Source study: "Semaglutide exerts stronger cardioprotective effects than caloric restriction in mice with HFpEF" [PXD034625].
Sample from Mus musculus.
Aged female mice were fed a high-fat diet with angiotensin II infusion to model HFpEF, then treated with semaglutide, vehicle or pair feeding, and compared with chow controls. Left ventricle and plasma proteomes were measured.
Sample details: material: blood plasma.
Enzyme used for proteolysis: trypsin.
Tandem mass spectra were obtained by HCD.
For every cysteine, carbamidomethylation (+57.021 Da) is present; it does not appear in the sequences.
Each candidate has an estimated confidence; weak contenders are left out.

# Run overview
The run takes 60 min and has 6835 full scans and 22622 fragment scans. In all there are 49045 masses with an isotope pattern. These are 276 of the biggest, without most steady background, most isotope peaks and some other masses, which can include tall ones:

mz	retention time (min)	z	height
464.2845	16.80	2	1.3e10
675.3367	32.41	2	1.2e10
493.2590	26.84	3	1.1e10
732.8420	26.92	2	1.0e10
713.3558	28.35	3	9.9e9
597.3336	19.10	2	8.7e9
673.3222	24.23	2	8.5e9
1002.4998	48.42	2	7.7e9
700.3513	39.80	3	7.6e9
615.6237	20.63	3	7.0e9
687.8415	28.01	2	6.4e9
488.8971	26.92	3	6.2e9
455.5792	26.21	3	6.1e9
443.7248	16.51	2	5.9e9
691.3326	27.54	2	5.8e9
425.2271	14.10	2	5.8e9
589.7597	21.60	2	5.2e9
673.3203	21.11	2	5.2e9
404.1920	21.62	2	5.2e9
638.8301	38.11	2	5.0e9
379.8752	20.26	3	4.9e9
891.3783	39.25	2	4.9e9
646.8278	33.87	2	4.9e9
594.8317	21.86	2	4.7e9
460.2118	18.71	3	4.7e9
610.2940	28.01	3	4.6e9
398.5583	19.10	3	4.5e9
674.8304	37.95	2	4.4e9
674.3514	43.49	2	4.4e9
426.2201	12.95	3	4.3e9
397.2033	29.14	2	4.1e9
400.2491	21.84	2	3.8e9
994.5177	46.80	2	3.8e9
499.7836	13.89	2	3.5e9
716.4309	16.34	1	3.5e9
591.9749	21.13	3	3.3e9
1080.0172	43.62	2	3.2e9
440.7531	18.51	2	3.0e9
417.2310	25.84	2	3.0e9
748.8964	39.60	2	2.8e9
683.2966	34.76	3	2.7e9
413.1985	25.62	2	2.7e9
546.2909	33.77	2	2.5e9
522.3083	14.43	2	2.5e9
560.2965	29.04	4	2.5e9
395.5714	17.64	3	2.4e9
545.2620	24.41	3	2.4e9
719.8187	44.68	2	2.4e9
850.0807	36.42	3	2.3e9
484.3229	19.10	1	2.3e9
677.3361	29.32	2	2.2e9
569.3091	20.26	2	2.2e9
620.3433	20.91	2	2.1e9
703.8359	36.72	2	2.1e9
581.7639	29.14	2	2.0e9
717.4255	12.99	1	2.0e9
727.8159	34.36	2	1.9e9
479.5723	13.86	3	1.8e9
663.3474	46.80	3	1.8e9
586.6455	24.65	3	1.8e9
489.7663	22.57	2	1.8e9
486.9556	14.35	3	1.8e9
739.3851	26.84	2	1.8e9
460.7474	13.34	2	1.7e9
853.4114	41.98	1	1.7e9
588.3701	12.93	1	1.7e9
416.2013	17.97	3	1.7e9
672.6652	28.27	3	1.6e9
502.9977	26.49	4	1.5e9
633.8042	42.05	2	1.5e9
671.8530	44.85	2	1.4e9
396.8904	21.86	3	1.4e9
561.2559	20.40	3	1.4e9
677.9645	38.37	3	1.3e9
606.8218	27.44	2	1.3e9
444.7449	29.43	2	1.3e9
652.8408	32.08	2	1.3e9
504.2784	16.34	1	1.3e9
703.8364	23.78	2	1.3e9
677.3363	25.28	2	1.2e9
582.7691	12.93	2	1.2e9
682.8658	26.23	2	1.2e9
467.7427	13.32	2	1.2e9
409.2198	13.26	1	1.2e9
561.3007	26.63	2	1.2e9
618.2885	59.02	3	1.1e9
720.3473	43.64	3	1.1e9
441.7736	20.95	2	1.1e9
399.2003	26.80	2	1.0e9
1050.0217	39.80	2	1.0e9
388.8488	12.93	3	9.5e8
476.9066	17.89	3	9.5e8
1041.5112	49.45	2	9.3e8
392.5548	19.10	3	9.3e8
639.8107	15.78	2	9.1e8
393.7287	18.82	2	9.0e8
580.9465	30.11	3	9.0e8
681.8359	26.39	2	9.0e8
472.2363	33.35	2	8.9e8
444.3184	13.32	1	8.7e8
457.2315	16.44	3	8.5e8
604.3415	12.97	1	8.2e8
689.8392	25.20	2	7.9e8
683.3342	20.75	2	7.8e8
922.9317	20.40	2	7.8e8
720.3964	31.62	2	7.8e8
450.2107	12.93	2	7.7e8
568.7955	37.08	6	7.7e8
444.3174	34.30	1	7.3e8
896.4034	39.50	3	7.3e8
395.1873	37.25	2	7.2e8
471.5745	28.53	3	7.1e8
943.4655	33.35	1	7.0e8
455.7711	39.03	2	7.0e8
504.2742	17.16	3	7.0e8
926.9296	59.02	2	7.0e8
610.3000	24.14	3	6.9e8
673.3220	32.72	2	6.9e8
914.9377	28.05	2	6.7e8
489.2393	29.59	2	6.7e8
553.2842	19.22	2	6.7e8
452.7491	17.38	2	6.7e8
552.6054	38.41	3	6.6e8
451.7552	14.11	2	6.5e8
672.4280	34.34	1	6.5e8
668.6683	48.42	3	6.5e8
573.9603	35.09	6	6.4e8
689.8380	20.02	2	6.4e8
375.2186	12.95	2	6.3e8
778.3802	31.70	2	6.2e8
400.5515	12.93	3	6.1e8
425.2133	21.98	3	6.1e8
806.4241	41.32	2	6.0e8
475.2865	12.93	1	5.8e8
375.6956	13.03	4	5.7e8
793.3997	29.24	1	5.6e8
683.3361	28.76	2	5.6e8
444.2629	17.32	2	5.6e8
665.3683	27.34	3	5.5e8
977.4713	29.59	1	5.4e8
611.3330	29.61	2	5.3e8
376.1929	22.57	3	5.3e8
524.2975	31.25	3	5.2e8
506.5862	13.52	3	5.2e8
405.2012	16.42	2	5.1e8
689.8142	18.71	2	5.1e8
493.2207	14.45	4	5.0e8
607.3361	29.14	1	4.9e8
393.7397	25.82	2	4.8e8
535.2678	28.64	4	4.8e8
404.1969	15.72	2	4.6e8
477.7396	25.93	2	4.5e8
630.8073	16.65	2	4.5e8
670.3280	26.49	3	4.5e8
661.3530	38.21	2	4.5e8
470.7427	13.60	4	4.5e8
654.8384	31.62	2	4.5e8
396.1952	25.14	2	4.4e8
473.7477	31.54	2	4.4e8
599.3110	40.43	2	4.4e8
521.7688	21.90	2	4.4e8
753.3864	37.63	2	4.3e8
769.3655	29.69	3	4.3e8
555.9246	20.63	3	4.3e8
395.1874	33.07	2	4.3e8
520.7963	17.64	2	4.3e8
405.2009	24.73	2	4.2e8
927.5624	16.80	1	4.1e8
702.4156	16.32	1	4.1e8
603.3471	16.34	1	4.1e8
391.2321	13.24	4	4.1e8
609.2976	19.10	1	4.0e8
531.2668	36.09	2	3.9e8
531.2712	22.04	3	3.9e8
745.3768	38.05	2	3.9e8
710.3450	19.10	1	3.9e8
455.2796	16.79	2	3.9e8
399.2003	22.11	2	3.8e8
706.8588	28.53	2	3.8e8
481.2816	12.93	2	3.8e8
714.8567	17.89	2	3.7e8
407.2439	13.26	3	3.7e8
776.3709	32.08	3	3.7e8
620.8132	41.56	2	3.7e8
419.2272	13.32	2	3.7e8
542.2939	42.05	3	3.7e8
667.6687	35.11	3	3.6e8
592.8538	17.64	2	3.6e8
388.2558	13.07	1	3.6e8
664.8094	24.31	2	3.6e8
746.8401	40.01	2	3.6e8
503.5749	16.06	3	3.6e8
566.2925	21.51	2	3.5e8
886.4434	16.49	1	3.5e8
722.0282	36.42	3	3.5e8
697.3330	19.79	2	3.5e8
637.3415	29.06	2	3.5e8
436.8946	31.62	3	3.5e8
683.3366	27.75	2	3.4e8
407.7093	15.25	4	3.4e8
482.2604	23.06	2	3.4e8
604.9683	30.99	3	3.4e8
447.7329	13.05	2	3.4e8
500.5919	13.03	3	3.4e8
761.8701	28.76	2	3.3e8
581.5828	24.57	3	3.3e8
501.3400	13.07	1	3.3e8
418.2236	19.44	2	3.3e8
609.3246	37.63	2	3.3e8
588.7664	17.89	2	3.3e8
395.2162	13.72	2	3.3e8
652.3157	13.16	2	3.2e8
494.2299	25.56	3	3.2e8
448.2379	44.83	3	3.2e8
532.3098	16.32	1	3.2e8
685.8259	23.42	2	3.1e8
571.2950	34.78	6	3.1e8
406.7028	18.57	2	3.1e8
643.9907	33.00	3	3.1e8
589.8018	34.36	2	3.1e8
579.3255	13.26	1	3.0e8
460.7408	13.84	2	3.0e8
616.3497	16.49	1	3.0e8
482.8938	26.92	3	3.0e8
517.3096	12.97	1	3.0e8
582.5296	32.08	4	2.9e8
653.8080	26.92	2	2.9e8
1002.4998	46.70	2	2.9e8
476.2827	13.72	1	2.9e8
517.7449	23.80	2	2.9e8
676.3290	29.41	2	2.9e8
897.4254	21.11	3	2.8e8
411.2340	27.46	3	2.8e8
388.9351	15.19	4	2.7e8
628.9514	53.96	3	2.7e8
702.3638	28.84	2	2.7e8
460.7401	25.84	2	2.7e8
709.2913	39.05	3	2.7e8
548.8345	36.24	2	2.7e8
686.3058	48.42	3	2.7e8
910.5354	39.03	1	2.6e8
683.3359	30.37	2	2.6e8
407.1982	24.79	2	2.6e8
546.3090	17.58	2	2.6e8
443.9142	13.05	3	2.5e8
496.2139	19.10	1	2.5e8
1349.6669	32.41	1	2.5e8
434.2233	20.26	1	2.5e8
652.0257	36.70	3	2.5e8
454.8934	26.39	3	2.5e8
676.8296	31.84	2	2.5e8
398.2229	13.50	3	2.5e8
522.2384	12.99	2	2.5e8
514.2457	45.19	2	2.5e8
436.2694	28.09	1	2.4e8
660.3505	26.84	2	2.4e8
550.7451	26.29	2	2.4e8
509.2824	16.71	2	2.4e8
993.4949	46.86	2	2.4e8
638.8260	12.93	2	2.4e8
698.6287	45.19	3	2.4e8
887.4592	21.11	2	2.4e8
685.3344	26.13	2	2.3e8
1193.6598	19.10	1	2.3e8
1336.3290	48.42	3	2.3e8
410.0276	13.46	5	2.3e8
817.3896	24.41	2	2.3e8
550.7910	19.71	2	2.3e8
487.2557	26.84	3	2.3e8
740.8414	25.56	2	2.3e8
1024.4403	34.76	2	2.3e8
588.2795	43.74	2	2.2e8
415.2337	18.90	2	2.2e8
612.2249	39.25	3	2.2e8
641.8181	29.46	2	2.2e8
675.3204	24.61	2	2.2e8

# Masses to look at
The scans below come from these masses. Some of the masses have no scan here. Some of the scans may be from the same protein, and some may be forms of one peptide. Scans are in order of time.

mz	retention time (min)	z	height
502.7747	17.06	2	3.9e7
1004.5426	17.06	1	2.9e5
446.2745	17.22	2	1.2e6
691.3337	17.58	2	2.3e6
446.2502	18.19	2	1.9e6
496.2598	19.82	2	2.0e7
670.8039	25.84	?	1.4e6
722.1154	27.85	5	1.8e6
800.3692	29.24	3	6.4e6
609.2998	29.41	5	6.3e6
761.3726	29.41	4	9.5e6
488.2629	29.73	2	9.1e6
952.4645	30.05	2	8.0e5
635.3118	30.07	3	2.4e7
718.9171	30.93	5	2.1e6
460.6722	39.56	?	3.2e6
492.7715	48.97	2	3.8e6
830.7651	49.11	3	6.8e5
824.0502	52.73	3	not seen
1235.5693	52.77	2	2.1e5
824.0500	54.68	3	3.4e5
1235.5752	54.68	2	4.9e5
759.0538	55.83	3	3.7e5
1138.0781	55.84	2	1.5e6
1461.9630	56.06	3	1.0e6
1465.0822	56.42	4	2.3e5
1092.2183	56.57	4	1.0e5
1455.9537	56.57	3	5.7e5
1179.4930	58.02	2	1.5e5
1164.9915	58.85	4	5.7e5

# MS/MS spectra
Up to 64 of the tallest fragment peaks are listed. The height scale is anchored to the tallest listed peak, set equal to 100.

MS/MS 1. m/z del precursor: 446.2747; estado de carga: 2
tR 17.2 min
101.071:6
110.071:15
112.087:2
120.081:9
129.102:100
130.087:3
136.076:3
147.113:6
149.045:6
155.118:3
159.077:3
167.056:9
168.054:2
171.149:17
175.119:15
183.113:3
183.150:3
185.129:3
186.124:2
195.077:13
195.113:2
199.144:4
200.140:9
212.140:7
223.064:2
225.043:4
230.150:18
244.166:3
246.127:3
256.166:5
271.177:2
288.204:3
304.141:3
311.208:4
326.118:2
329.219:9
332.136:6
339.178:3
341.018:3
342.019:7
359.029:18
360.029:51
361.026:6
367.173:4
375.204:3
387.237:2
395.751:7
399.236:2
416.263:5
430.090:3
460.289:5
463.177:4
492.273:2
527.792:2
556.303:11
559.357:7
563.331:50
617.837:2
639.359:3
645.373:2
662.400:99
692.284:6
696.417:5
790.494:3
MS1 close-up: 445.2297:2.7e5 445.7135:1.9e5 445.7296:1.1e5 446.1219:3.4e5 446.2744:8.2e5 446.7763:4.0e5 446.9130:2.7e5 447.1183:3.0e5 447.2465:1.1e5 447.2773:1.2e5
Best hit: TKVFQLR - 99%
From: Pregnancy zone protein (Pzp, Q61838)
Annotated peaks: imm(Q) at 101.07, imm(R-NH3) at 112.09, imm(F) at 120.08, y1 at 175.12, b2-H2O at 212.14, b2 at 230.15, y2-NH3 at 271.18, y2 at 288.20, b3-H2O at 311.21, b3 at 329.22, internal-VFQ at 375.20, y6-NH3++ at 387.24, y6++ at 395.75, y3-NH3 at 399.24, y3 at 416.26, y4 at 563.33, y5-NH3 at 645.37, y5 at 662.40, y6 at 790.49

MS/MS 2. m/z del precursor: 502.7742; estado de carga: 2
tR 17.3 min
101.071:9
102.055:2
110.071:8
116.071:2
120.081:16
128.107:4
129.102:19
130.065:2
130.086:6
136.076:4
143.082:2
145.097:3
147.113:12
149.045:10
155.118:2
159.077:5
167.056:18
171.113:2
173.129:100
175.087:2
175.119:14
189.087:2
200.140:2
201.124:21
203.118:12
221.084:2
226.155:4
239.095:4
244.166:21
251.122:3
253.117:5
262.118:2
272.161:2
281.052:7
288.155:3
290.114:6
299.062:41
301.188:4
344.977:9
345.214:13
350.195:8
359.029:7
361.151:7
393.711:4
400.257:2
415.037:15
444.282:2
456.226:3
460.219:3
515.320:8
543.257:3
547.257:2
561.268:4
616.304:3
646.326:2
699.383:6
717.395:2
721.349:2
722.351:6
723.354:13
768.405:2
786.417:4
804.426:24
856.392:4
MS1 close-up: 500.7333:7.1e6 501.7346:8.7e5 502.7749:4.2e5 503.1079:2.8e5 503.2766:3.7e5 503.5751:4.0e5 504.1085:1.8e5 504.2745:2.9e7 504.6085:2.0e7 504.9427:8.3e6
Best hit: TVSW[Oxidation]AVTPK - 90%
From: Pregnancy zone protein (Pzp, Q61838)
Annotated peaks: y1-H2O at 129.10, y1-NH3 at 130.09, y1 at 147.11, internal-AV at 171.11, a2 at 173.13, b2 at 201.12, y2-H2O at 226.16, y2 at 244.17, internal-SW[Oxidation]-CO at 262.12, internal-AVT at 272.16, b3 at 288.16, internal-SW[Oxidation] at 290.11, y3 at 345.21, y6-H2O++ at 350.20, internal-SW[Oxidation]A at 361.15, y7-H2O++ at 393.71, y4 at 444.28, internal-VSW[Oxidation]A at 460.22, y5 at 515.32, b5-H2O at 543.26, b5 at 561.27, y6-H2O at 699.38, y6 at 717.40, y7-H2O at 786.42, y7 at 804.43

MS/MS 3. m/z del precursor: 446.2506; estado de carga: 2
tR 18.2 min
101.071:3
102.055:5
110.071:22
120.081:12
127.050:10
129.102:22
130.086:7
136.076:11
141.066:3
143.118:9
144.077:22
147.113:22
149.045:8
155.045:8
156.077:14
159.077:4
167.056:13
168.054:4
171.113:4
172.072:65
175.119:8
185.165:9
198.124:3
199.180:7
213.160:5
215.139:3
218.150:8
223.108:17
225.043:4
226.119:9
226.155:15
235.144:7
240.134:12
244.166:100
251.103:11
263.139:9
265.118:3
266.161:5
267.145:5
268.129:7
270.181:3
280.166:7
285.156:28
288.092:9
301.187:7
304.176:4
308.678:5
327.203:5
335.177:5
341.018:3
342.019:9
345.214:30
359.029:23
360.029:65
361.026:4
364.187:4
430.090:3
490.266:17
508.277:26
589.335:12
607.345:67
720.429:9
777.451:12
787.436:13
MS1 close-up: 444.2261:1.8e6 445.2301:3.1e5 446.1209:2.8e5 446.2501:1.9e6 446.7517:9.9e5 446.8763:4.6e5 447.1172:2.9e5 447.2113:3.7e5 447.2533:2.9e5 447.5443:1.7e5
Best hit: NGIVYTPK - 99%
From: Pregnancy zone protein (Pzp, Q61838)
Annotated peaks: y1-H2O at 129.10, y1-NH3 at 130.09, imm(Y) at 136.08, internal-GI-CO at 143.12, a2 at 144.08, y1 at 147.11, b2-NH3 at 155.05, internal-GI at 171.11, b2 at 172.07, internal-IV-CO at 185.17, internal-IV at 213.16, y2-H2O at 226.16, internal-VY-CO at 235.14, y2 at 244.17, internal-VY at 263.14, internal-YT at 265.12, b3-H2O at 267.15, b3-NH3 at 268.13, internal-GIV at 270.18, b3 at 285.16, y5++ at 304.18, y3-H2O at 327.20, y3 at 345.21, internal-VYT at 364.19, y4-H2O at 490.27, y4 at 508.28, y5-H2O at 589.34, y5 at 607.35, y6 at 720.43, y7 at 777.45

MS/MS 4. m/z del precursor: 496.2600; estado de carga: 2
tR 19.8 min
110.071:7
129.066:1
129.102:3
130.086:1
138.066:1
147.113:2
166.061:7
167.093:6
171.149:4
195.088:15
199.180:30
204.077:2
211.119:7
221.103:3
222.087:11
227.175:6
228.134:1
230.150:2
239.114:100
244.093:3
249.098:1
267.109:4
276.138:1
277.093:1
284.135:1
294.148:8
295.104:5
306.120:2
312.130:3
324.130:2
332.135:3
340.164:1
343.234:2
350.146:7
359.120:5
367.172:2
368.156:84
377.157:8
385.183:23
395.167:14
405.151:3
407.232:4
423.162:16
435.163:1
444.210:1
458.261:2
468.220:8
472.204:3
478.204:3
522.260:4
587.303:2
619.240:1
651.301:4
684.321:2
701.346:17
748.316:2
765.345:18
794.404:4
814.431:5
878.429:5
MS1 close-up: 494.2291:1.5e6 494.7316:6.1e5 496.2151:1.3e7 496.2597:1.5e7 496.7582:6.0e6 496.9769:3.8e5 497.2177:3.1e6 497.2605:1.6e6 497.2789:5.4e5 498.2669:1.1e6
Best hit: LLNEDIM[Oxidation]K - 99%
From: Pregnancy zone protein (Pzp, Q61838)
Annotated peaks: y1-H2O at 129.10, y1-NH3 at 130.09, y1 at 147.11, a2 at 199.18, b2 at 227.18, y2-CH4SO at 230.15, y2-H2O at 276.14, y2 at 294.15, y3-CH4SO at 343.23, y3 at 407.23, y4-CH4SO at 458.26, y4 at 522.26, y5-CH4SO at 587.30, y5 at 651.30, y6-CH4SO at 701.35, y6-NH3 at 748.32, y6 at 765.35, y7-CH4SO at 814.43, y7 at 878.43

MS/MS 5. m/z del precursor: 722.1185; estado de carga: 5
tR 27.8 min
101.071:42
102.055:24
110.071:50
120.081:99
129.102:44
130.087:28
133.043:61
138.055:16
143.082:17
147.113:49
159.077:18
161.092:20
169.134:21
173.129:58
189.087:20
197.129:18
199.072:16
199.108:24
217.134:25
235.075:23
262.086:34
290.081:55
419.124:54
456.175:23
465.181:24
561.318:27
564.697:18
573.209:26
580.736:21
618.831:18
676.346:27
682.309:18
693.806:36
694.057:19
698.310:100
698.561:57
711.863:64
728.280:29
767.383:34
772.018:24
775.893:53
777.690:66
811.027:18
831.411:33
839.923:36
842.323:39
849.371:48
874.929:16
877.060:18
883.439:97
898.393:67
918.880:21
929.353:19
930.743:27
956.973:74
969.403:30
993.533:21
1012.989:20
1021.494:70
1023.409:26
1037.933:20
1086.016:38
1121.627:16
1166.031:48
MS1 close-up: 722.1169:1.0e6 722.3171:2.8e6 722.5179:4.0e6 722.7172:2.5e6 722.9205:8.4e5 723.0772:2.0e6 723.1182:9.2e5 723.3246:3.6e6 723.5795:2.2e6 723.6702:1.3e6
Best hit: STCHNQNSM[Oxidation]SICEEFSQQADDKGCFRQVVK - 99%
From: Pregnancy zone protein (Pzp, Q61838)
Annotated peaks: imm(Q) at 101.07, imm(E) at 102.06, imm(H) at 110.07, imm(F) at 120.08, y1-H2O at 129.10, y1-NH3 at 130.09, imm(C(cam)) at 133.04, y1 at 147.11, a2 at 161.09, y3++ at 173.13, b2 at 189.09, internal-SM[Oxidation] at 235.08, internal-TC at 262.09, internal-CE at 290.08, internal-CEE at 419.12, b8-H2O++ at 456.18, b8++ at 465.18, y9++ at 561.32, b10-H2O++ at 573.21, y10++ at 618.83, y11++ at 676.35, y12++ at 711.86, b6 at 728.28, y13-NH3++ at 767.38, y13++ at 775.89, y19+++ at 777.69, y14-NH3++ at 831.41, y14++ at 839.92, b7 at 842.32, y15-NH3++ at 874.93, y15++ at 883.44, b8 at 929.35, y16++ at 956.97, y8 at 993.53, y17-NH3++ at 1012.99, y17++ at 1021.49, y18++ at 1086.02, y9 at 1121.63, y19++ at 1166.03

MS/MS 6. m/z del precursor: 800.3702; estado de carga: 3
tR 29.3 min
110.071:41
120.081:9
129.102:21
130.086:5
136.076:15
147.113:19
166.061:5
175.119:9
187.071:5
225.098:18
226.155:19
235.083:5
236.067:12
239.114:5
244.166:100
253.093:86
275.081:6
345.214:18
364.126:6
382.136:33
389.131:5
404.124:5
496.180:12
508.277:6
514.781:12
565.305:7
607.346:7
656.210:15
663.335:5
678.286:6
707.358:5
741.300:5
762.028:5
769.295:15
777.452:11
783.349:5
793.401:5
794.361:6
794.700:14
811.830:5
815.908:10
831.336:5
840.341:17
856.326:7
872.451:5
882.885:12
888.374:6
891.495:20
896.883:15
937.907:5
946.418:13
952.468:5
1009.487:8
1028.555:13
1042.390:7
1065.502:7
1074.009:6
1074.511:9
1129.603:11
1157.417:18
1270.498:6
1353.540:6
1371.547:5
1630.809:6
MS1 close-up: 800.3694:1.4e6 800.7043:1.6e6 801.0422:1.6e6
Against scan 3, the neutral mass is about 1507.60 Da heavier. Shared peaks include that scan's y1, y2, y3, y4, y5 and y7.
Best hit: DHENCISGEDITHNGIVYTPK - 99%
From: Pregnancy zone protein (Pzp, Q61838)
Annotated peaks: imm(H) at 110.07, y1-H2O at 129.10, y1-NH3 at 130.09, imm(Y) at 136.08, y1 at 147.11, internal-GE at 187.07, a2 at 225.10, y2-H2O at 226.16, b2-H2O at 235.08, internal-TH at 239.11, y2 at 244.17, b2 at 253.09, internal-NC at 275.08, y3 at 345.21, b3-H2O at 364.13, b3 at 382.14, internal-SGED at 389.13, internal-ENC at 404.12, b4 at 496.18, y4 at 508.28, y9++ at 514.78, y10++ at 565.31, y5 at 607.35, b5 at 656.21, a6 at 741.30, y20+++ at 762.03, b6 at 769.30, y7 at 777.45, precursor-H2O+++ at 794.36, precursor-NH3+++ at 794.70, b14++ at 811.83, y15++ at 815.91, b15-H2O++ at 831.34, b15++ at 840.34, b7 at 856.33, y16++ at 872.45, b16-NH3++ at 888.37, y8 at 891.50, b16++ at 896.88, b17-NH3++ at 937.91, b17++ at 946.42, y17++ at 952.47, y18++ at 1009.49, y9 at 1028.56, b9 at 1042.39, y19-NH3++ at 1065.50, y19++ at 1074.01, y19++ isotope at 1074.51, y10 at 1129.60, b10 at 1157.42, b11 at 1270.50, b12-H2O at 1353.54, b12 at 1371.55, y15 at 1630.81

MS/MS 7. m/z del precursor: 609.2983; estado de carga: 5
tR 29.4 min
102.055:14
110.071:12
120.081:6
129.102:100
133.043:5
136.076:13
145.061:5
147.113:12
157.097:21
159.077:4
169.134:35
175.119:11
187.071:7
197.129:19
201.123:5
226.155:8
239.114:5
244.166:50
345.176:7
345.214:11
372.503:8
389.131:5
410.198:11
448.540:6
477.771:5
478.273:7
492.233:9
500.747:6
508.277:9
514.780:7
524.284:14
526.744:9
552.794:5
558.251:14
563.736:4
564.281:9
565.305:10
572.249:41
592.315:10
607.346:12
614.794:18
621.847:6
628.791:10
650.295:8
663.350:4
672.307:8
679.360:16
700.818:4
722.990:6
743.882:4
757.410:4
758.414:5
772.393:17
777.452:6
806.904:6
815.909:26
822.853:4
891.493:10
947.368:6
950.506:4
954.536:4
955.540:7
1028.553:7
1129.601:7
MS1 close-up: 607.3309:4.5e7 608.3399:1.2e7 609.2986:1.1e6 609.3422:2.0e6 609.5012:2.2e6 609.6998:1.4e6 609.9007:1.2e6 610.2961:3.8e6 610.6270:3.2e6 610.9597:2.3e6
Against scan 6, the neutral mass is about 643.37 Da heavier. The peaks in common include that scan's y5, y7, y8, y9, y9++, y10, y10++ and y15++.
Best hit: GVPVYKDHENCISGEDITHNGIVYTPK - 99%
From: Pregnancy zone protein (Pzp, Q61838)
Annotated peaks: imm(E) at 102.06, imm(H) at 110.07, a2 at 129.10, imm(C(cam)) at 133.04, imm(Y) at 136.08, internal-SG at 145.06, y1 at 147.11, b2 at 157.10, internal-GE-CO at 159.08, internal-VP-CO at 169.13, internal-GE at 187.07, internal-VP at 197.13, internal-IS at 201.12, a3 at 226.16, internal-TH at 239.11, y2 at 244.17, y3 at 345.21, internal-SGED at 389.13, y4 at 508.28, y9++ at 514.78, y10++ at 565.31, y5 at 607.35, y11++ at 621.85, b11++ at 650.30, b18+++ at 672.31, y12++ at 679.36, y13++ at 743.88, y14++ at 772.39, y7 at 777.45, y15-H2O++ at 806.90, y15++ at 815.91, y8 at 891.49, y9 at 1028.55, y10 at 1129.60

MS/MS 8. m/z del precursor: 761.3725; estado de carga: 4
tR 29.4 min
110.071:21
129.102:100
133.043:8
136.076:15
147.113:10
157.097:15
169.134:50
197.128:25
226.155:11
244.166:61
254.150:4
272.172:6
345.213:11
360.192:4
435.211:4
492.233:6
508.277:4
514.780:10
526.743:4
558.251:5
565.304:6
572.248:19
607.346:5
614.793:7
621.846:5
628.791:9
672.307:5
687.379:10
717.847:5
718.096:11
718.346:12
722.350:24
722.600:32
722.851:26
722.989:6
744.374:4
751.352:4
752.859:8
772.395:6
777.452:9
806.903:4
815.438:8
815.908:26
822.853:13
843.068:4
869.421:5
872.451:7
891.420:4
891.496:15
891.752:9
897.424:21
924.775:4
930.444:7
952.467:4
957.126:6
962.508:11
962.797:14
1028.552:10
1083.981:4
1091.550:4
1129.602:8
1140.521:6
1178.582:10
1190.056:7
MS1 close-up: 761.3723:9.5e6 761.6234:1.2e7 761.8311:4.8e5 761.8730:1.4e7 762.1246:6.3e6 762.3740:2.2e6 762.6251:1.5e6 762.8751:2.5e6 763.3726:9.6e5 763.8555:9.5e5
Same neutral mass as scan 7, at another charge and at about the same time. The peaks in common include that scan's y8, y9, y9++, y10, y10++, y11++, y14++ and y15++.
Best hit: GVPVYKDHENCISGEDITHNGIVYTPK - 99%
From: Pregnancy zone protein (Pzp, Q61838)
Annotated peaks: imm(H) at 110.07, a2 at 129.10, imm(C(cam)) at 133.04, imm(Y) at 136.08, y1 at 147.11, b2 at 157.10, internal-VP-CO at 169.13, internal-VP at 197.13, a3 at 226.16, y2 at 244.17, b3 at 254.15, y3 at 345.21, internal-PVY at 360.19, y4 at 508.28, y9++ at 514.78, y10++ at 565.30, y5 at 607.35, y11++ at 621.85, b18+++ at 672.31, y25++++ at 722.35, y25++++ isotope at 722.60, y25++++ 2nd isotope at 722.85, y14++ at 772.40, y7 at 777.45, y15-H2O++ at 806.90, y15++ at 815.91, y22+++ at 843.07, y16++ at 872.45, y8 at 891.50, y23+++ at 897.42, y24+++ at 930.44, y17++ at 952.47, y25+++ at 962.80, y9 at 1028.55, y10 at 1129.60

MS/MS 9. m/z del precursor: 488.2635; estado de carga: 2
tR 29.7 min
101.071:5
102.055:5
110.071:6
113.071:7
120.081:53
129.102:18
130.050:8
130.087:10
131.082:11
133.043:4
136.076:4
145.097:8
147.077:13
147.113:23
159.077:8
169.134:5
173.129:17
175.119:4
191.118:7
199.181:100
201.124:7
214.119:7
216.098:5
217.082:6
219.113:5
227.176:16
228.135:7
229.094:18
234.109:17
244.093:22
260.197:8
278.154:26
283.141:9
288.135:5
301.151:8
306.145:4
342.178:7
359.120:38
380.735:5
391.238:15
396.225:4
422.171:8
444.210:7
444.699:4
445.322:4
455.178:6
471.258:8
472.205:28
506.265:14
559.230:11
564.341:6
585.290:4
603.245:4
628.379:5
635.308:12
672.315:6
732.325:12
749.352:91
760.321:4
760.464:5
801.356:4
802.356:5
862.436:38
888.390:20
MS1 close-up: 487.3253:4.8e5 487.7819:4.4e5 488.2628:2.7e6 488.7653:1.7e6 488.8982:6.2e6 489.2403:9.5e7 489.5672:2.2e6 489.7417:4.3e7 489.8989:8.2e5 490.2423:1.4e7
Against scan 4, this peptide measures about 15.99 Da lighter. The peaks in common include that scan's b2 and y1. Shifted by that mass: that scan's y2 to 278.15, y3 to 391.24, y4 to 506.27, y5 to 635.31, y6 to 749.35.
Best hit: LLNEDIMK - 99%
From: Pregnancy zone protein (Pzp, Q61838)
Annotated peaks: imm(E) at 102.06, y1-H2O at 129.10, y1-NH3 at 130.09, y1 at 147.11, a2 at 199.18, internal-NE-CO at 216.10, b2 at 227.18, internal-LN at 228.14, internal-NE at 244.09, y2 at 278.15, internal-NED at 359.12, y3 at 391.24, internal-LNED at 472.21, y4 at 506.27, b5 at 585.29, y5 at 635.31, y6-NH3 at 732.33, y6 at 749.35, y7 at 862.44

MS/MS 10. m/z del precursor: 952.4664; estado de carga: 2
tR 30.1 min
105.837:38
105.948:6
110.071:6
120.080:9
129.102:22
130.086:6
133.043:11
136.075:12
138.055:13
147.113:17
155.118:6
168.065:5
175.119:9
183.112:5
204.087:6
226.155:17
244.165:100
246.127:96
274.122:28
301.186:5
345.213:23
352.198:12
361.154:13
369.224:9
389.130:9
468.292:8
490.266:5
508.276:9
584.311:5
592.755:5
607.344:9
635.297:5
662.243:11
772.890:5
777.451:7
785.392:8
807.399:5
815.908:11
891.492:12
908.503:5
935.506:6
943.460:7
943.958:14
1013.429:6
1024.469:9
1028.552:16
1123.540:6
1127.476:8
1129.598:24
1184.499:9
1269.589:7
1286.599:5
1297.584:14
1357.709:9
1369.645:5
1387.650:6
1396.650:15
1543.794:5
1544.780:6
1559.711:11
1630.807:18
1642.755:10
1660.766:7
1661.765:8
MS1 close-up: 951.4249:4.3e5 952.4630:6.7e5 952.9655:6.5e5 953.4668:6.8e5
Against scan 6, the neutral mass is about 495.17 Da lighter. Recurring here: scan 6's y4, y5, y7, y8, y9, y10, y15 and y15++. Shifted by that mass, divided by the ion's charge: that scan's b6 to 274.12 (b2 here), b7 to 361.15 (b3 here), b10 to 662.24 (b6 here), b15++ to 592.76 (b11++ here).
Best hit: CISGEDITHNGIVYTPK - 99%
From: Pregnancy zone protein (Pzp, Q61838)
Annotated peaks: imm(H) at 110.07, y1-H2O at 129.10, y1-NH3 at 130.09, a1 at 133.04, imm(Y) at 136.08, y1 at 147.11, y2-H2O at 226.16, y2 at 244.17, a2 at 246.13, b2 at 274.12, y3 at 345.21, internal-ITH at 352.20, b3 at 361.15, internal-SGED at 389.13, y4-H2O at 490.27, y4 at 508.28, b11++ at 592.76, y5 at 607.34, b6 at 662.24, y7 at 777.45, y15-NH3++ at 807.40, y15++ at 815.91, y8 at 891.49, precursor-H2O++ at 943.46, precursor-NH3++ at 943.96, b9 at 1013.43, y9 at 1028.55, b10 at 1127.48, y10 at 1129.60, b11 at 1184.50, a12 at 1269.59, b12 at 1297.58, y12 at 1357.71, b13 at 1396.65, b14 at 1559.71, y15 at 1630.81, b15-H2O at 1642.76, b15 at 1660.77, b15 isotope at 1661.77

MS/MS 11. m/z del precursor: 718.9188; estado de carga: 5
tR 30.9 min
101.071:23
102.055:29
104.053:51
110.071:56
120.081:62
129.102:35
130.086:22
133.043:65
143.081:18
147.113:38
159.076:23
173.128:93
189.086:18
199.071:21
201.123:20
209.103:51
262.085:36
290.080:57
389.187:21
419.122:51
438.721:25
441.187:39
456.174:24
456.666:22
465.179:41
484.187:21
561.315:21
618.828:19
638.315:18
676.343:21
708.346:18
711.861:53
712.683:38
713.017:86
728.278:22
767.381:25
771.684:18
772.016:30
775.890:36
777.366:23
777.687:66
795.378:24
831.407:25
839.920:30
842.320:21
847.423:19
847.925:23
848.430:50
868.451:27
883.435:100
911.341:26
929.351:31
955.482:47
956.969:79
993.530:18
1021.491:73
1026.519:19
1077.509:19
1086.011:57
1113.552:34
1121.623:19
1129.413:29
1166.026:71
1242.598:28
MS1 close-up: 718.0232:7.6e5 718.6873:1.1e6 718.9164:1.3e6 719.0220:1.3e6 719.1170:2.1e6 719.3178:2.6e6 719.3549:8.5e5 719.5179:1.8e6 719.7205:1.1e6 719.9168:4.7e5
Against scan 5, this peptide measures about 16.00 Da lighter. Shared peaks include that scan's y13++, y14++, y15++, y16++, y17++, y18++, y19++ and y19+++.
Best hit: STCHNQNSMSICEEFSQQADDKGCFRQVVK - 99%
From: Pregnancy zone protein (Pzp, Q61838)
Annotated peaks: imm(Q) at 101.07, imm(E) at 102.06, imm(M) at 104.05, imm(H) at 110.07, imm(F) at 120.08, y1-H2O at 129.10, y1-NH3 at 130.09, imm(C(cam)) at 133.04, y1 at 147.11, y3++ at 173.13, b2 at 189.09, internal-SI at 201.12, internal-TC at 262.09, internal-CE at 290.08, internal-CEE at 419.12, b8-H2O++ at 456.17, b8-NH3++ at 456.67, b8++ at 465.18, y9++ at 561.32, y10++ at 618.83, y16+++ at 638.32, y11++ at 676.34, y12++ at 711.86, b6 at 728.28, y13-NH3++ at 767.38, y13++ at 775.89, y19+++ at 777.69, y14-NH3++ at 831.41, y14++ at 839.92, b7 at 842.32, y15++ at 883.44, b8-H2O at 911.34, b8 at 929.35, y16++ at 956.97, y8 at 993.53, y17++ at 1021.49, y18++ at 1086.01, y9 at 1121.62, b10-H2O at 1129.41, y19++ at 1166.03

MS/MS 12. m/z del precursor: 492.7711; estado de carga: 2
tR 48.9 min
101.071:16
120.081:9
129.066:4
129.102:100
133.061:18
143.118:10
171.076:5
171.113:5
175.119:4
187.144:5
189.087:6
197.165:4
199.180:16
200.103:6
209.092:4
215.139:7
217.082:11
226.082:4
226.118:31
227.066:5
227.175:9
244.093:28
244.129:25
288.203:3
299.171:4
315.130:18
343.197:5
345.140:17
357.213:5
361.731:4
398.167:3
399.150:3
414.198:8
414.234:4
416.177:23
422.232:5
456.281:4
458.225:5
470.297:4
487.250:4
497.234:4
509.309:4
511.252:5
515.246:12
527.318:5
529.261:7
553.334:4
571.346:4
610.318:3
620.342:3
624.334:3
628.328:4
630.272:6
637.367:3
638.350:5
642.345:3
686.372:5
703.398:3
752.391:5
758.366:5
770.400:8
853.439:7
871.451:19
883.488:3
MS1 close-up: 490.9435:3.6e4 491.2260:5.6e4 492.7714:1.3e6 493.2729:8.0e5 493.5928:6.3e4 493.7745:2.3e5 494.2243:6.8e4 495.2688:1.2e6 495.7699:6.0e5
Best hit: LLTDQAVD[Dehydrated]K - 65%; other - 35%
From: Pregnancy zone protein (Pzp, Q61838), if the peptide is right
Annotated peaks: imm(Q) at 101.07, y1-H2O at 129.10, a2 at 199.18, y2-H2O at 226.12, b2 at 227.18, y2 at 244.13, internal-QAV at 299.17, internal-DQA at 315.13, y3 at 343.20, internal-TDQ at 345.14, internal-DQAV at 414.20, y4 at 414.23, internal-TDQA at 416.18, internal-LTDQ at 458.23, b6-H2O at 624.33, b6 at 642.35, y7 at 758.37, y8-H2O at 853.44, y8 at 871.45

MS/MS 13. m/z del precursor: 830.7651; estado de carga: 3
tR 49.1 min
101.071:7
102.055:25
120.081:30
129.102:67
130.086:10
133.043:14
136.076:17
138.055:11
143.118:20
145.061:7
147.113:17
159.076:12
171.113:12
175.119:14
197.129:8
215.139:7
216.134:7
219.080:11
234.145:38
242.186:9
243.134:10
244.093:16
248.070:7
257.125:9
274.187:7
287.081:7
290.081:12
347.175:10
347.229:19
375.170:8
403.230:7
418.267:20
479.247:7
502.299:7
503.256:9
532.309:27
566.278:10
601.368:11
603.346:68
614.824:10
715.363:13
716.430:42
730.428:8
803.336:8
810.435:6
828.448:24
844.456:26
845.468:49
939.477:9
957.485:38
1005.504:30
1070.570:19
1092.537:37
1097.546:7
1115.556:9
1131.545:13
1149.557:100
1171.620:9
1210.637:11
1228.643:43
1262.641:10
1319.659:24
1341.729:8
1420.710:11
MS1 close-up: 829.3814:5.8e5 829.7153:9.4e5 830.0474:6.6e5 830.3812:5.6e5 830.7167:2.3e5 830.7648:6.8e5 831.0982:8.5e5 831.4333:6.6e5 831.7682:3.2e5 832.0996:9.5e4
Best hit: IKEEGTGIELTGIGSCEIANALSK - 99%
From: Pregnancy zone protein (Pzp, Q61838)
Annotated peaks: imm(E) at 102.06, y1-H2O at 129.10, y1-NH3 at 130.09, imm(C(cam)) at 133.04, internal-GI-CO at 143.12, internal-GS at 145.06, y1 at 147.11, internal-GT at 159.08, internal-GI at 171.11, internal-LT-H2O at 197.13, internal-LT at 215.14, y2-H2O at 216.13, y2 at 234.15, b2 at 242.19, internal-IE at 243.13, internal-SC at 248.07, internal-ANA at 257.13, internal-CE at 290.08, y3 at 347.23, y4 at 418.27, b9++ at 479.25, y9++ at 503.26, y5 at 532.31, y11-H2O++ at 566.28, y6 at 603.35, b12++ at 614.82, b7 at 715.36, y7 at 716.43, b8-H2O at 810.44, b8 at 828.45, y8 at 845.47, b9-H2O at 939.48, b9 at 957.49, y9 at 1005.50, b10 at 1070.57, y10 at 1092.54, y11-H2O at 1131.55, y11 at 1149.56, b11 at 1171.62, b12-H2O at 1210.64, b12 at 1228.64, y12 at 1262.64, y13 at 1319.66, b13 at 1341.73, y14 at 1420.71

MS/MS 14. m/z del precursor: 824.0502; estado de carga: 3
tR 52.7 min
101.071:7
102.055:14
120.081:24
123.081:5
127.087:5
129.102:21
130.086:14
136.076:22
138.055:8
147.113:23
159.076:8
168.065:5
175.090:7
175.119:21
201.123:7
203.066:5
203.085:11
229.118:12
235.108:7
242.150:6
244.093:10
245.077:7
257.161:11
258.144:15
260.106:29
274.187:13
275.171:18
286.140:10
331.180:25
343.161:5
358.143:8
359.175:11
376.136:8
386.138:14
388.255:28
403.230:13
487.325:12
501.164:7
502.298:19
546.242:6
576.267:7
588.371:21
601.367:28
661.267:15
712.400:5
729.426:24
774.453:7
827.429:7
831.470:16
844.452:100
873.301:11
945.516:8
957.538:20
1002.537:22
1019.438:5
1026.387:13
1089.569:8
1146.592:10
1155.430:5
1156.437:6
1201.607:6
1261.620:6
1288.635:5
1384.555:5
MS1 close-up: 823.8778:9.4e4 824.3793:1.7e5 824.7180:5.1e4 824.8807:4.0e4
Best hit: AMGVPM[Oxidation]MGLDYSDEIN[Deamidated]QVVEVR - 45%; AMGVPMM[Oxidation]GLDYSDEIN[Deamidated]QVVEVR - 45%; AMGVP[Oxidation]MMGLDYSDEIN[Deamidated]QVVEVR - 5%
The site of the modification is ambiguous.
From: Pregnancy zone protein (Pzp, Q61838)
Annotated peaks, assuming the first: imm(Q) at 101.07, imm(E) at 102.06, imm(Y) at 136.08, a2 at 175.09, y1 at 175.12, internal-LD-CO at 201.12, internal-SD at 203.07, b2 at 203.09, internal-LD at 229.12, internal-N[Deamidated]Q at 244.09, internal-DE at 245.08, y2-NH3 at 257.16, b3 at 260.11, y2 at 274.19, internal-GLD at 286.14, a4 at 331.18, internal-N[Deamidated]QV at 343.16, b4 at 359.18, internal-PM[Oxidation]M at 376.14, y3 at 403.23, y4 at 502.30, internal-PM[Oxidation]MGL at 546.24, y5 at 601.37, internal-PM[Oxidation]MGLD at 661.27, y6-NH3 at 712.40, y6 at 729.43, y7-NH3 at 827.43, y7 at 844.45, y8 at 957.54, b10 at 1019.44, y10 at 1201.61, y11 at 1288.64, b13 at 1384.56

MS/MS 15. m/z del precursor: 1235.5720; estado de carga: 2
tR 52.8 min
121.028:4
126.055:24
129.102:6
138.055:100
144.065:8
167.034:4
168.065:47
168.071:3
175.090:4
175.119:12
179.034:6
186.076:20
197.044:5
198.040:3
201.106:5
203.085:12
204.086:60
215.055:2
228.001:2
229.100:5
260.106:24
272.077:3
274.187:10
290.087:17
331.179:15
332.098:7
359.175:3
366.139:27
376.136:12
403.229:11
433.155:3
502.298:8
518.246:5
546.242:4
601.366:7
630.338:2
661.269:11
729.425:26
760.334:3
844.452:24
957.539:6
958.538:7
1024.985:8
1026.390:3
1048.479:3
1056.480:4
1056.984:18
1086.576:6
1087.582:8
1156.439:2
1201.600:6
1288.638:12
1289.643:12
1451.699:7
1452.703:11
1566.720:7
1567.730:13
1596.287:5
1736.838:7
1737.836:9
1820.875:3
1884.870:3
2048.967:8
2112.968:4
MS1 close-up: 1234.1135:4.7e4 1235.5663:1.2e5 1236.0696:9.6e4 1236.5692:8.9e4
Best hit: AMGVPM[Oxidation]MGLDYSDEIN[Deamidated]QVVEVR - 50%; AMGVPMM[Oxidation]GLDYSDEIN[Deamidated]QVVEVR - 45%
The site of the modification is ambiguous.
From: Pregnancy zone protein (Pzp, Q61838)
Annotated peaks, assuming the first: a2 at 175.09, y1 at 175.12, b2 at 203.09, b3 at 260.11, y2 at 274.19, a4 at 331.18, b4 at 359.18, internal-PM[Oxidation]M at 376.14, y3 at 403.23, internal-PM[Oxidation]MG at 433.16, y4 at 502.30, internal-PM[Oxidation]MGL at 546.24, y5 at 601.37, internal-PM[Oxidation]MGLD at 661.27, y6 at 729.43, y7 at 844.45, y8 at 957.54, y8 isotope at 958.54, y18++ at 1056.48, y9 at 1086.58, y9 isotope at 1087.58, y10 at 1201.60, y11 at 1288.64, y11 isotope at 1289.64, y12 at 1451.70, y12 isotope at 1452.70, y13 at 1566.72, y13 isotope at 1567.73, y15 at 1736.84, y15 isotope at 1737.84

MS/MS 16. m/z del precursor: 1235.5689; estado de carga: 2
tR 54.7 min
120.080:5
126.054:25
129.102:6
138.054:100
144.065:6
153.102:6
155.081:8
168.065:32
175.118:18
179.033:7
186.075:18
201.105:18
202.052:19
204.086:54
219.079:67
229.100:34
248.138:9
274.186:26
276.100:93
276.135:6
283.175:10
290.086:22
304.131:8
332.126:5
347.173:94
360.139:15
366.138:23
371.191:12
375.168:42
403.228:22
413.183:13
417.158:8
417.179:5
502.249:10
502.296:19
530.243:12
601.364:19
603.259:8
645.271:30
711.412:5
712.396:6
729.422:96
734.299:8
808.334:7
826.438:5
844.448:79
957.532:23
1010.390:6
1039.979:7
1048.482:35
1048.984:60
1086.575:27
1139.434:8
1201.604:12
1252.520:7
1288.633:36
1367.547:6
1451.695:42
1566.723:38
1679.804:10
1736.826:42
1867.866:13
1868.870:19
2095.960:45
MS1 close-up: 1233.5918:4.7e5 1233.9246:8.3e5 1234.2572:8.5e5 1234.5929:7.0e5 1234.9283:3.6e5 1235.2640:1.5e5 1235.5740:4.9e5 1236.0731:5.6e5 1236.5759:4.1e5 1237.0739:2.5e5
Best hit: AM[Oxidation]GVPMMGLDYSDEIN[Deamidated]QVVEVR - 99%
From: Pregnancy zone protein (Pzp, Q61838)
Annotated peaks: b2-CH4SO at 155.08, y1 at 175.12, internal-PM-CO at 201.11, b2 at 219.08, internal-PM at 229.10, y2 at 274.19, b3 at 276.10, internal-M[Oxidation]GV at 304.13, a4 at 347.17, internal-PMM at 360.14, b4 at 375.17, y3 at 403.23, internal-PMMG at 417.16, internal-MGLD at 417.18, y4 at 502.30, internal-PMMGL at 530.24, y5 at 601.36, b6 at 603.26, internal-PMMGLD at 645.27, y6-H2O at 711.41, y6-NH3 at 712.40, y6 at 729.42, b7 at 734.30, y7-H2O at 826.44, y7 at 844.45, y8 at 957.53, y18-NH3++ at 1039.98, y18++ at 1048.48, y18++ isotope at 1048.98, y9 at 1086.58, y10 at 1201.60, y11 at 1288.63, y12 at 1451.70, y13 at 1566.72, y14 at 1679.80, y15 at 1736.83, y16 at 1867.87, y16 isotope at 1868.87, y18 at 2095.96

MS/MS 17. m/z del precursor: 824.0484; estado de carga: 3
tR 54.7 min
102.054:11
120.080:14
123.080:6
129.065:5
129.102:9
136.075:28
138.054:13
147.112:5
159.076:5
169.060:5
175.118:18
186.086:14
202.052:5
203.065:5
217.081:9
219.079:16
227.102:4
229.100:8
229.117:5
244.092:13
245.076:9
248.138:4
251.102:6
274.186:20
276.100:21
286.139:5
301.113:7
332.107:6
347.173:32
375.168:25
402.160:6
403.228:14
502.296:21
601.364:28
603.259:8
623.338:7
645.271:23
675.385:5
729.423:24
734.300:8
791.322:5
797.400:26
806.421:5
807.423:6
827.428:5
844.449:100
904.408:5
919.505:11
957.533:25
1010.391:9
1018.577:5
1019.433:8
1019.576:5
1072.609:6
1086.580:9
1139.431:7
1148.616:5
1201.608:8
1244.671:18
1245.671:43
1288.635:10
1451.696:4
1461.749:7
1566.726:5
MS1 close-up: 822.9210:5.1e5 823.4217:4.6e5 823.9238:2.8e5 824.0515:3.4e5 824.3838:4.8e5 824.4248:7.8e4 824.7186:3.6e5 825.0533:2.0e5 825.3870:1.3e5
Same neutral mass as scan 16, at another charge and at about the same time. Recurring here: that scan's y6, y7, y8, y9, y10, y11, y12 and y13.
Best hit: AM[Oxidation]GVPMMGLDYSDEIN[Deamidated]QVVEVR - 98%
From: Pregnancy zone protein (Pzp, Q61838)
Annotated peaks: imm(E) at 102.05, imm(Y) at 136.08, y1 at 175.12, internal-SD at 203.07, internal-DE-CO at 217.08, b2 at 219.08, internal-PM at 229.10, internal-LD at 229.12, internal-N[Deamidated]Q at 244.09, internal-DE at 245.08, internal-YS at 251.10, y2 at 274.19, b3 at 276.10, internal-GLD at 286.14, internal-SDE at 332.11, a4 at 347.17, b4 at 375.17, y3 at 403.23, y4 at 502.30, y5 at 601.36, b6 at 603.26, internal-PMMGLD at 645.27, y6 at 729.42, b7 at 734.30, b8 at 791.32, y7-NH3 at 827.43, y7 at 844.45, b9 at 904.41, y8 at 957.53, b10 at 1019.43, y9 at 1086.58, y10 at 1201.61, y11 at 1288.64, y12 at 1451.70, y13 at 1566.73

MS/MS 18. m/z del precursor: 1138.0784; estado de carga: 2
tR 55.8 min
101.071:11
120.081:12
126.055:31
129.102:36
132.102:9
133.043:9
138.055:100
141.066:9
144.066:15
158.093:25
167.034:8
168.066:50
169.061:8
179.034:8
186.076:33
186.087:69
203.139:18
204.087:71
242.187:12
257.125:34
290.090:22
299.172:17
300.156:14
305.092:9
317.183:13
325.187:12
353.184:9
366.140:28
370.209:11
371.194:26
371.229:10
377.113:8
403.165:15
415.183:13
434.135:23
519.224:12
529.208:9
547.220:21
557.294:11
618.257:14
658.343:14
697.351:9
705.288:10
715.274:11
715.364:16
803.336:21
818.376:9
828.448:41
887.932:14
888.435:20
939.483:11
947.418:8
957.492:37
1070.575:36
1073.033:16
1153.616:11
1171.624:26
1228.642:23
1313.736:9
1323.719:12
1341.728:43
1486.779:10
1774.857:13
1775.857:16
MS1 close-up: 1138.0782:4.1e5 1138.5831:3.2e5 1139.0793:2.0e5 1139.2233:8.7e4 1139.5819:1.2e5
Against scan 13, this peptide measures about 215.13 Da lighter. The peaks in common include scan 13's b2, b7, b8, b9, b10, b11, b12 and b13. Shifted by that mass: scan 13's y3 to 132.10 (y1 here), y4 to 203.14 (y2 here), y5 to 317.18 (y3 here).
Best hit: IKEEGTGIELTGIGSCEIANAL - 99%
From: Pregnancy zone protein (Pzp, Q61838)
Annotated peaks: y1 at 132.10, imm(C(cam)) at 133.04, y2 at 203.14, b2 at 242.19, internal-ANA at 257.13, y3-H2O at 299.17, y3-NH3 at 300.16, internal-GSC at 305.09, y3 at 317.18, y4-H2O at 370.21, y4-NH3 at 371.19, b3 at 371.23, internal-SCE at 377.11, internal-CEI at 403.17, internal-GSCE at 434.14, b5 at 557.29, b6 at 658.34, b7-H2O at 697.35, b7 at 715.36, b8 at 828.45, b17++ at 887.93, b17++ isotope at 888.44, b9-H2O at 939.48, b9 at 957.49, b10 at 1070.58, y21-NH3++ at 1073.03, b11-H2O at 1153.62, b11 at 1171.62, b12 at 1228.64, a13 at 1313.74, b13-H2O at 1323.72, b13 at 1341.73, b17 at 1774.86, b17 isotope at 1775.86

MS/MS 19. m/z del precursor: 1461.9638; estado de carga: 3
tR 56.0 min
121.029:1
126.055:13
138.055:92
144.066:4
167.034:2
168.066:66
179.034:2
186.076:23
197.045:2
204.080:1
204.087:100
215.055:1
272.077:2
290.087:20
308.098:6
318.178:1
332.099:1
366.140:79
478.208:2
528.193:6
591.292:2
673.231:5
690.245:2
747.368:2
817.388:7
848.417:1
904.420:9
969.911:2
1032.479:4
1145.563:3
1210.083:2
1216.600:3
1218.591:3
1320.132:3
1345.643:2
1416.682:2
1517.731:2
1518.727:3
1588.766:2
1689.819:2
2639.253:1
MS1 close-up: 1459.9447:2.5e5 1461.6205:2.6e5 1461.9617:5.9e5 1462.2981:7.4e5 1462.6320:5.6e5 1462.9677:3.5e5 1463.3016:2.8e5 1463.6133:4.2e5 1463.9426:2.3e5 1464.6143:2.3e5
Best hit: SLGEVNFTATAEALQSPELCGNK with an N-glycan of about 1947 Da, composition not settled, taking the precursor as the M+1 isotope peak - 90%
From: Pregnancy zone protein (Pzp, Q61838)
Annotated peaks: HexNAc fragment oxonium at 138.06, HexNAc fragment oxonium at 144.07, HexNAc-2H2O oxonium at 168.07, HexNAc-H2O oxonium at 186.08, HexNAc oxonium at 204.09, y3 at 318.18, HexHexNAc oxonium at 366.14, y4 at 478.21, Hex2HexNAc oxonium at 528.19, y5 at 591.29, b7 at 747.37, y7 at 817.39, b8 at 848.42, y8 at 904.42, y9 at 1032.48, y10 at 1145.56, y11 at 1216.60, Y0++ at 1218.59, Y1++ at 1320.13, y12 at 1345.64, y13 at 1416.68, y14 at 1517.73, y14 isotope at 1518.73, y15 at 1588.77, y16 at 1689.82, Y1 at 2639.25

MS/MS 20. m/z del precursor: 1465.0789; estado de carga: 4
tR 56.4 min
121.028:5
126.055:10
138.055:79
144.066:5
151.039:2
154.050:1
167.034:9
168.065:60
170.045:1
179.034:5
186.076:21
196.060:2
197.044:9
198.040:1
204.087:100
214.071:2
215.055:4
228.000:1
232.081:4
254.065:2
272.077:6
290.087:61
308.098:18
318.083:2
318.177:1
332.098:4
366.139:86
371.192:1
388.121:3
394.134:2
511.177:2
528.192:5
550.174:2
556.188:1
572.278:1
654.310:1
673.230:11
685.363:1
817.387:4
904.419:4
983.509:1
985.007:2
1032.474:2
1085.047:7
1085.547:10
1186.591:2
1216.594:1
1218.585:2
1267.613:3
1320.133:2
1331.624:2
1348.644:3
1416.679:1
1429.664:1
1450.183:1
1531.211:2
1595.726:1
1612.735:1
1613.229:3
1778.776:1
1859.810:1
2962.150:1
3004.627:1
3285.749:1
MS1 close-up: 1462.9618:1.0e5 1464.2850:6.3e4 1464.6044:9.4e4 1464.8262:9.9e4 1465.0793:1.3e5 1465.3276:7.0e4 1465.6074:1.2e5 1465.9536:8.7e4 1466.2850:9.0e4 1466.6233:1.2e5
Best hit: SLGEVN[Glycan:HexNAc6Hex6NeuGc4]FTATAEALQSPELCGNK selected as M+2 - 90%
From: Pregnancy zone protein (Pzp, Q61838)
Annotated peaks: HexNAc fragment oxonium at 138.06, HexNAc fragment oxonium at 144.07, HexNAc-2H2O oxonium at 168.07, HexNAc-H2O oxonium at 186.08, HexNAc oxonium at 204.09, NeuGc-H2O oxonium at 290.09, NeuGc oxonium at 308.10, y3 at 318.18, HexHexNAc oxonium at 366.14, Hex2HexNAc oxonium at 528.19, y7 at 817.39, y8 at 904.42, y9 at 1032.47, y11 at 1216.59, Y0++ at 1218.59, Y1++ at 1320.13, y13 at 1416.68

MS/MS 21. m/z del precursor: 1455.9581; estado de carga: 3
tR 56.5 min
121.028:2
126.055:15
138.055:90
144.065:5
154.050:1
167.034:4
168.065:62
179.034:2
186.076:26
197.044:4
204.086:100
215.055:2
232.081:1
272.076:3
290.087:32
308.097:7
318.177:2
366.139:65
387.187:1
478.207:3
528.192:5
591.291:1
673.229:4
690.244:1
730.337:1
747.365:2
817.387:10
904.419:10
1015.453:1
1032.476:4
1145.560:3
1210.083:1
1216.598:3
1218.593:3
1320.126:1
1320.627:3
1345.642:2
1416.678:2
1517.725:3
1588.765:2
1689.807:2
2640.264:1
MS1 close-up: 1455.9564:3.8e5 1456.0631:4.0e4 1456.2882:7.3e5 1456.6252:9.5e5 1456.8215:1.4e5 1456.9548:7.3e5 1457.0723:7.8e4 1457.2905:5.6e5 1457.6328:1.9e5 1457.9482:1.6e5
Best hit: SLGEVN[Glycan:HexNAc4Hex5NeuGc1]FTATAEALQSPELCGNK - 90%
From: Pregnancy zone protein (Pzp, Q61838)
Annotated peaks: HexNAc fragment oxonium at 138.06, HexNAc fragment oxonium at 144.07, HexNAc-2H2O oxonium at 168.07, HexNAc-H2O oxonium at 186.08, HexNAc oxonium at 204.09, NeuGc-H2O oxonium at 290.09, NeuGc oxonium at 308.10, y3 at 318.18, HexHexNAc oxonium at 366.14, b4 at 387.19, y4 at 478.21, Hex2HexNAc oxonium at 528.19, y5 at 591.29, b7-NH3 at 730.34, b7 at 747.37, y7 at 817.39, y8 at 904.42, y9-NH3 at 1015.45, y9 at 1032.48, y10 at 1145.56, y11 at 1216.60, Y0++ at 1218.59, Y1++ at 1320.13, Y1++ isotope at 1320.63, y12 at 1345.64, y13 at 1416.68, y14 at 1517.73, y15 at 1588.77, y16 at 1689.81

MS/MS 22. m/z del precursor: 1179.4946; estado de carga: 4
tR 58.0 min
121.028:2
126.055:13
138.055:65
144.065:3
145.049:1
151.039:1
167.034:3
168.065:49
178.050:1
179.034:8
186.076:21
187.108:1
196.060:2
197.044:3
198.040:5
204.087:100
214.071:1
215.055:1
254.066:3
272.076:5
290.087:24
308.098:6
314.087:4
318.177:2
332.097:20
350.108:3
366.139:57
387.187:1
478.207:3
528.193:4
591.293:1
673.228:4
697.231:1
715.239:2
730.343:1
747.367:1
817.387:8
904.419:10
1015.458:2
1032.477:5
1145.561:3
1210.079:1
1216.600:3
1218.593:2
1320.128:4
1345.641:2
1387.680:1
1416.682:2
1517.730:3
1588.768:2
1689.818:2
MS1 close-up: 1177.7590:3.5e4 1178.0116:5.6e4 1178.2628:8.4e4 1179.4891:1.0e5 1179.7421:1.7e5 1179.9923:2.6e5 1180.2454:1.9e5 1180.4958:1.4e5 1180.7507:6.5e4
Best hit: SLGEVN[Glycan:HexNAc5Hex4NeuGc2]FTATAEALQSPELCGNK selected as M+1 - 90%
From: Pregnancy zone protein (Pzp, Q61838)
Annotated peaks: HexNAc fragment oxonium at 138.06, HexNAc fragment oxonium at 144.07, HexNAc-2H2O oxonium at 168.07, HexNAc-H2O oxonium at 186.08, HexNAc oxonium at 204.09, NeuGc-H2O oxonium at 290.09, NeuGc oxonium at 308.10, y3 at 318.18, HexHexNAc oxonium at 366.14, b4 at 387.19, y4 at 478.21, Hex2HexNAc oxonium at 528.19, y5 at 591.29, b7-NH3 at 730.34, b7 at 747.37, y7 at 817.39, y8 at 904.42, y9-NH3 at 1015.46, y9 at 1032.48, y10 at 1145.56, y11 at 1216.60, Y0++ at 1218.59, Y1++ at 1320.13, y12 at 1345.64, b14-NH3 at 1387.68, y13 at 1416.68, y14 at 1517.73, y15 at 1588.77, y16 at 1689.82

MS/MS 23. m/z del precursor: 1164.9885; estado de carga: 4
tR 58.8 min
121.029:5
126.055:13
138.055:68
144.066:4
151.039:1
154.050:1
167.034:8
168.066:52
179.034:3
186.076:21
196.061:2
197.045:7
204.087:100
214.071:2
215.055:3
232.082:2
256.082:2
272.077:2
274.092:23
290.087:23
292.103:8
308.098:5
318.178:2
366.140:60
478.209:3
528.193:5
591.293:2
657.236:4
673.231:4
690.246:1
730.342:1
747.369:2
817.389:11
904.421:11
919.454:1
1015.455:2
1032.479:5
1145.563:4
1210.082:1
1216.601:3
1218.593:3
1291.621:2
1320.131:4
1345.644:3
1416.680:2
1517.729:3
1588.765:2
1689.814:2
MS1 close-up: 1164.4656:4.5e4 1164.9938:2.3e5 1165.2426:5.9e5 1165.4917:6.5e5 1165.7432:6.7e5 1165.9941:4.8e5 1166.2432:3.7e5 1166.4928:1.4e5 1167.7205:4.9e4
Best hit: SLGEVN[Glycan:HexNAc4Hex5NeuAc1NeuGc1]FTATAEALQSPELCGNK - 90%
From: Pregnancy zone protein (Pzp, Q61838)
Annotated peaks: HexNAc fragment oxonium at 138.06, HexNAc fragment oxonium at 144.07, HexNAc-2H2O oxonium at 168.07, HexNAc-H2O oxonium at 186.08, HexNAc oxonium at 204.09, NeuAc-H2O oxonium at 274.09, NeuGc-H2O oxonium at 290.09, NeuAc oxonium at 292.10, NeuGc oxonium at 308.10, y3 at 318.18, HexHexNAc oxonium at 366.14, y4 at 478.21, Hex2HexNAc oxonium at 528.19, y5 at 591.29, HexHexNAcNeuAc oxonium at 657.24, b7-NH3 at 730.34, b7 at 747.37, y7 at 817.39, y8 at 904.42, b9 at 919.45, y9-NH3 at 1015.46, y9 at 1032.48, y10 at 1145.56, y11 at 1216.60, Y0++ at 1218.59, b13 at 1291.62, Y1++ at 1320.13, y12 at 1345.64, y13 at 1416.68, y14 at 1517.73, y15 at 1588.77, y16 at 1689.81

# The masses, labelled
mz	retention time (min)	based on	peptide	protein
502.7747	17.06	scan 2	TVSW[Oxidation]AVTPK	Pzp
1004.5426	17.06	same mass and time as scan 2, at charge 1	TVSW[Oxidation]AVTPK	Pzp
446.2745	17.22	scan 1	TKVFQLR	Pzp
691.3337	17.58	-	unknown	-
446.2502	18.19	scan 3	NGIVYTPK	Pzp
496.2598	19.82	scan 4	LLNEDIM[Oxidation]K	Pzp
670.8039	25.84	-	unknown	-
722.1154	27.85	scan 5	STCHNQNSM[Oxidation]SICEEFSQQADDKGCFRQVVK	Pzp
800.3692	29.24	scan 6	DHENCISGEDITHNGIVYTPK	Pzp
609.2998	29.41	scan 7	GVPVYKDHENCISGEDITHNGIVYTPK	Pzp
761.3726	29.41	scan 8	GVPVYKDHENCISGEDITHNGIVYTPK	Pzp
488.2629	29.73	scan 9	LLNEDIMK	Pzp
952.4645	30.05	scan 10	CISGEDITHNGIVYTPK	Pzp
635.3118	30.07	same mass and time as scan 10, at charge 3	CISGEDITHNGIVYTPK	Pzp
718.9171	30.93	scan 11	STCHNQNSMSICEEFSQQADDKGCFRQVVK	Pzp
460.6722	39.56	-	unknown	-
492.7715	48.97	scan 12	LLTDQAVD[Dehydrated]K (uncertain)	Pzp, if the peptide is right
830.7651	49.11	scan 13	IKEEGTGIELTGIGSCEIANALSK	Pzp
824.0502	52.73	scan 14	AMGVPM[Oxidation]MGLDYSDEIN[Deamidated]QVVEVR (site uncertain)	Pzp
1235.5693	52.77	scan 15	AMGVPM[Oxidation]MGLDYSDEIN[Deamidated]QVVEVR (site uncertain)	Pzp
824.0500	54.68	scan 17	AM[Oxidation]GVPMMGLDYSDEIN[Deamidated]QVVEVR	Pzp
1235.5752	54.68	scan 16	AM[Oxidation]GVPMMGLDYSDEIN[Deamidated]QVVEVR	Pzp
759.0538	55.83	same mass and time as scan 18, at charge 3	IKEEGTGIELTGIGSCEIANAL	Pzp
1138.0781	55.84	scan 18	IKEEGTGIELTGIGSCEIANAL	Pzp
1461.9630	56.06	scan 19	SLGEVNFTATAEALQSPELCGNK carrying about 1947 Da of N-glycan of unsettled composition, taking the precursor as the M+1 isotope peak	Pzp
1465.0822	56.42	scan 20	SLGEVN[Glycan:HexNAc6Hex6NeuGc4]FTATAEALQSPELCGNK selected as M+2	Pzp
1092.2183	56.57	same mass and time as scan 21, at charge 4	SLGEVN[Glycan:HexNAc4Hex5NeuGc1]FTATAEALQSPELCGNK	Pzp
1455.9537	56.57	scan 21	SLGEVN[Glycan:HexNAc4Hex5NeuGc1]FTATAEALQSPELCGNK	Pzp
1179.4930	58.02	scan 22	SLGEVN[Glycan:HexNAc5Hex4NeuGc2]FTATAEALQSPELCGNK selected as M+1	Pzp
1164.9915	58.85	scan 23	SLGEVN[Glycan:HexNAc4Hex5NeuAc1NeuGc1]FTATAEALQSPELCGNK	Pzp

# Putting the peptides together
- Scans 1, 2, 3, 4, 5, 6, 7, 8, 9, 10, 11, 13, 14, 15, 16, 17, 18, 19, 20, 21, 22 and 23: 12 peptides of Pregnancy zone protein (Pzp, Q61838). These scans cover residues 275-311, 325-348, 480-487, 632-658, 719-740 and 867-898 of its 1495 residues. Scan 12 may belong here too.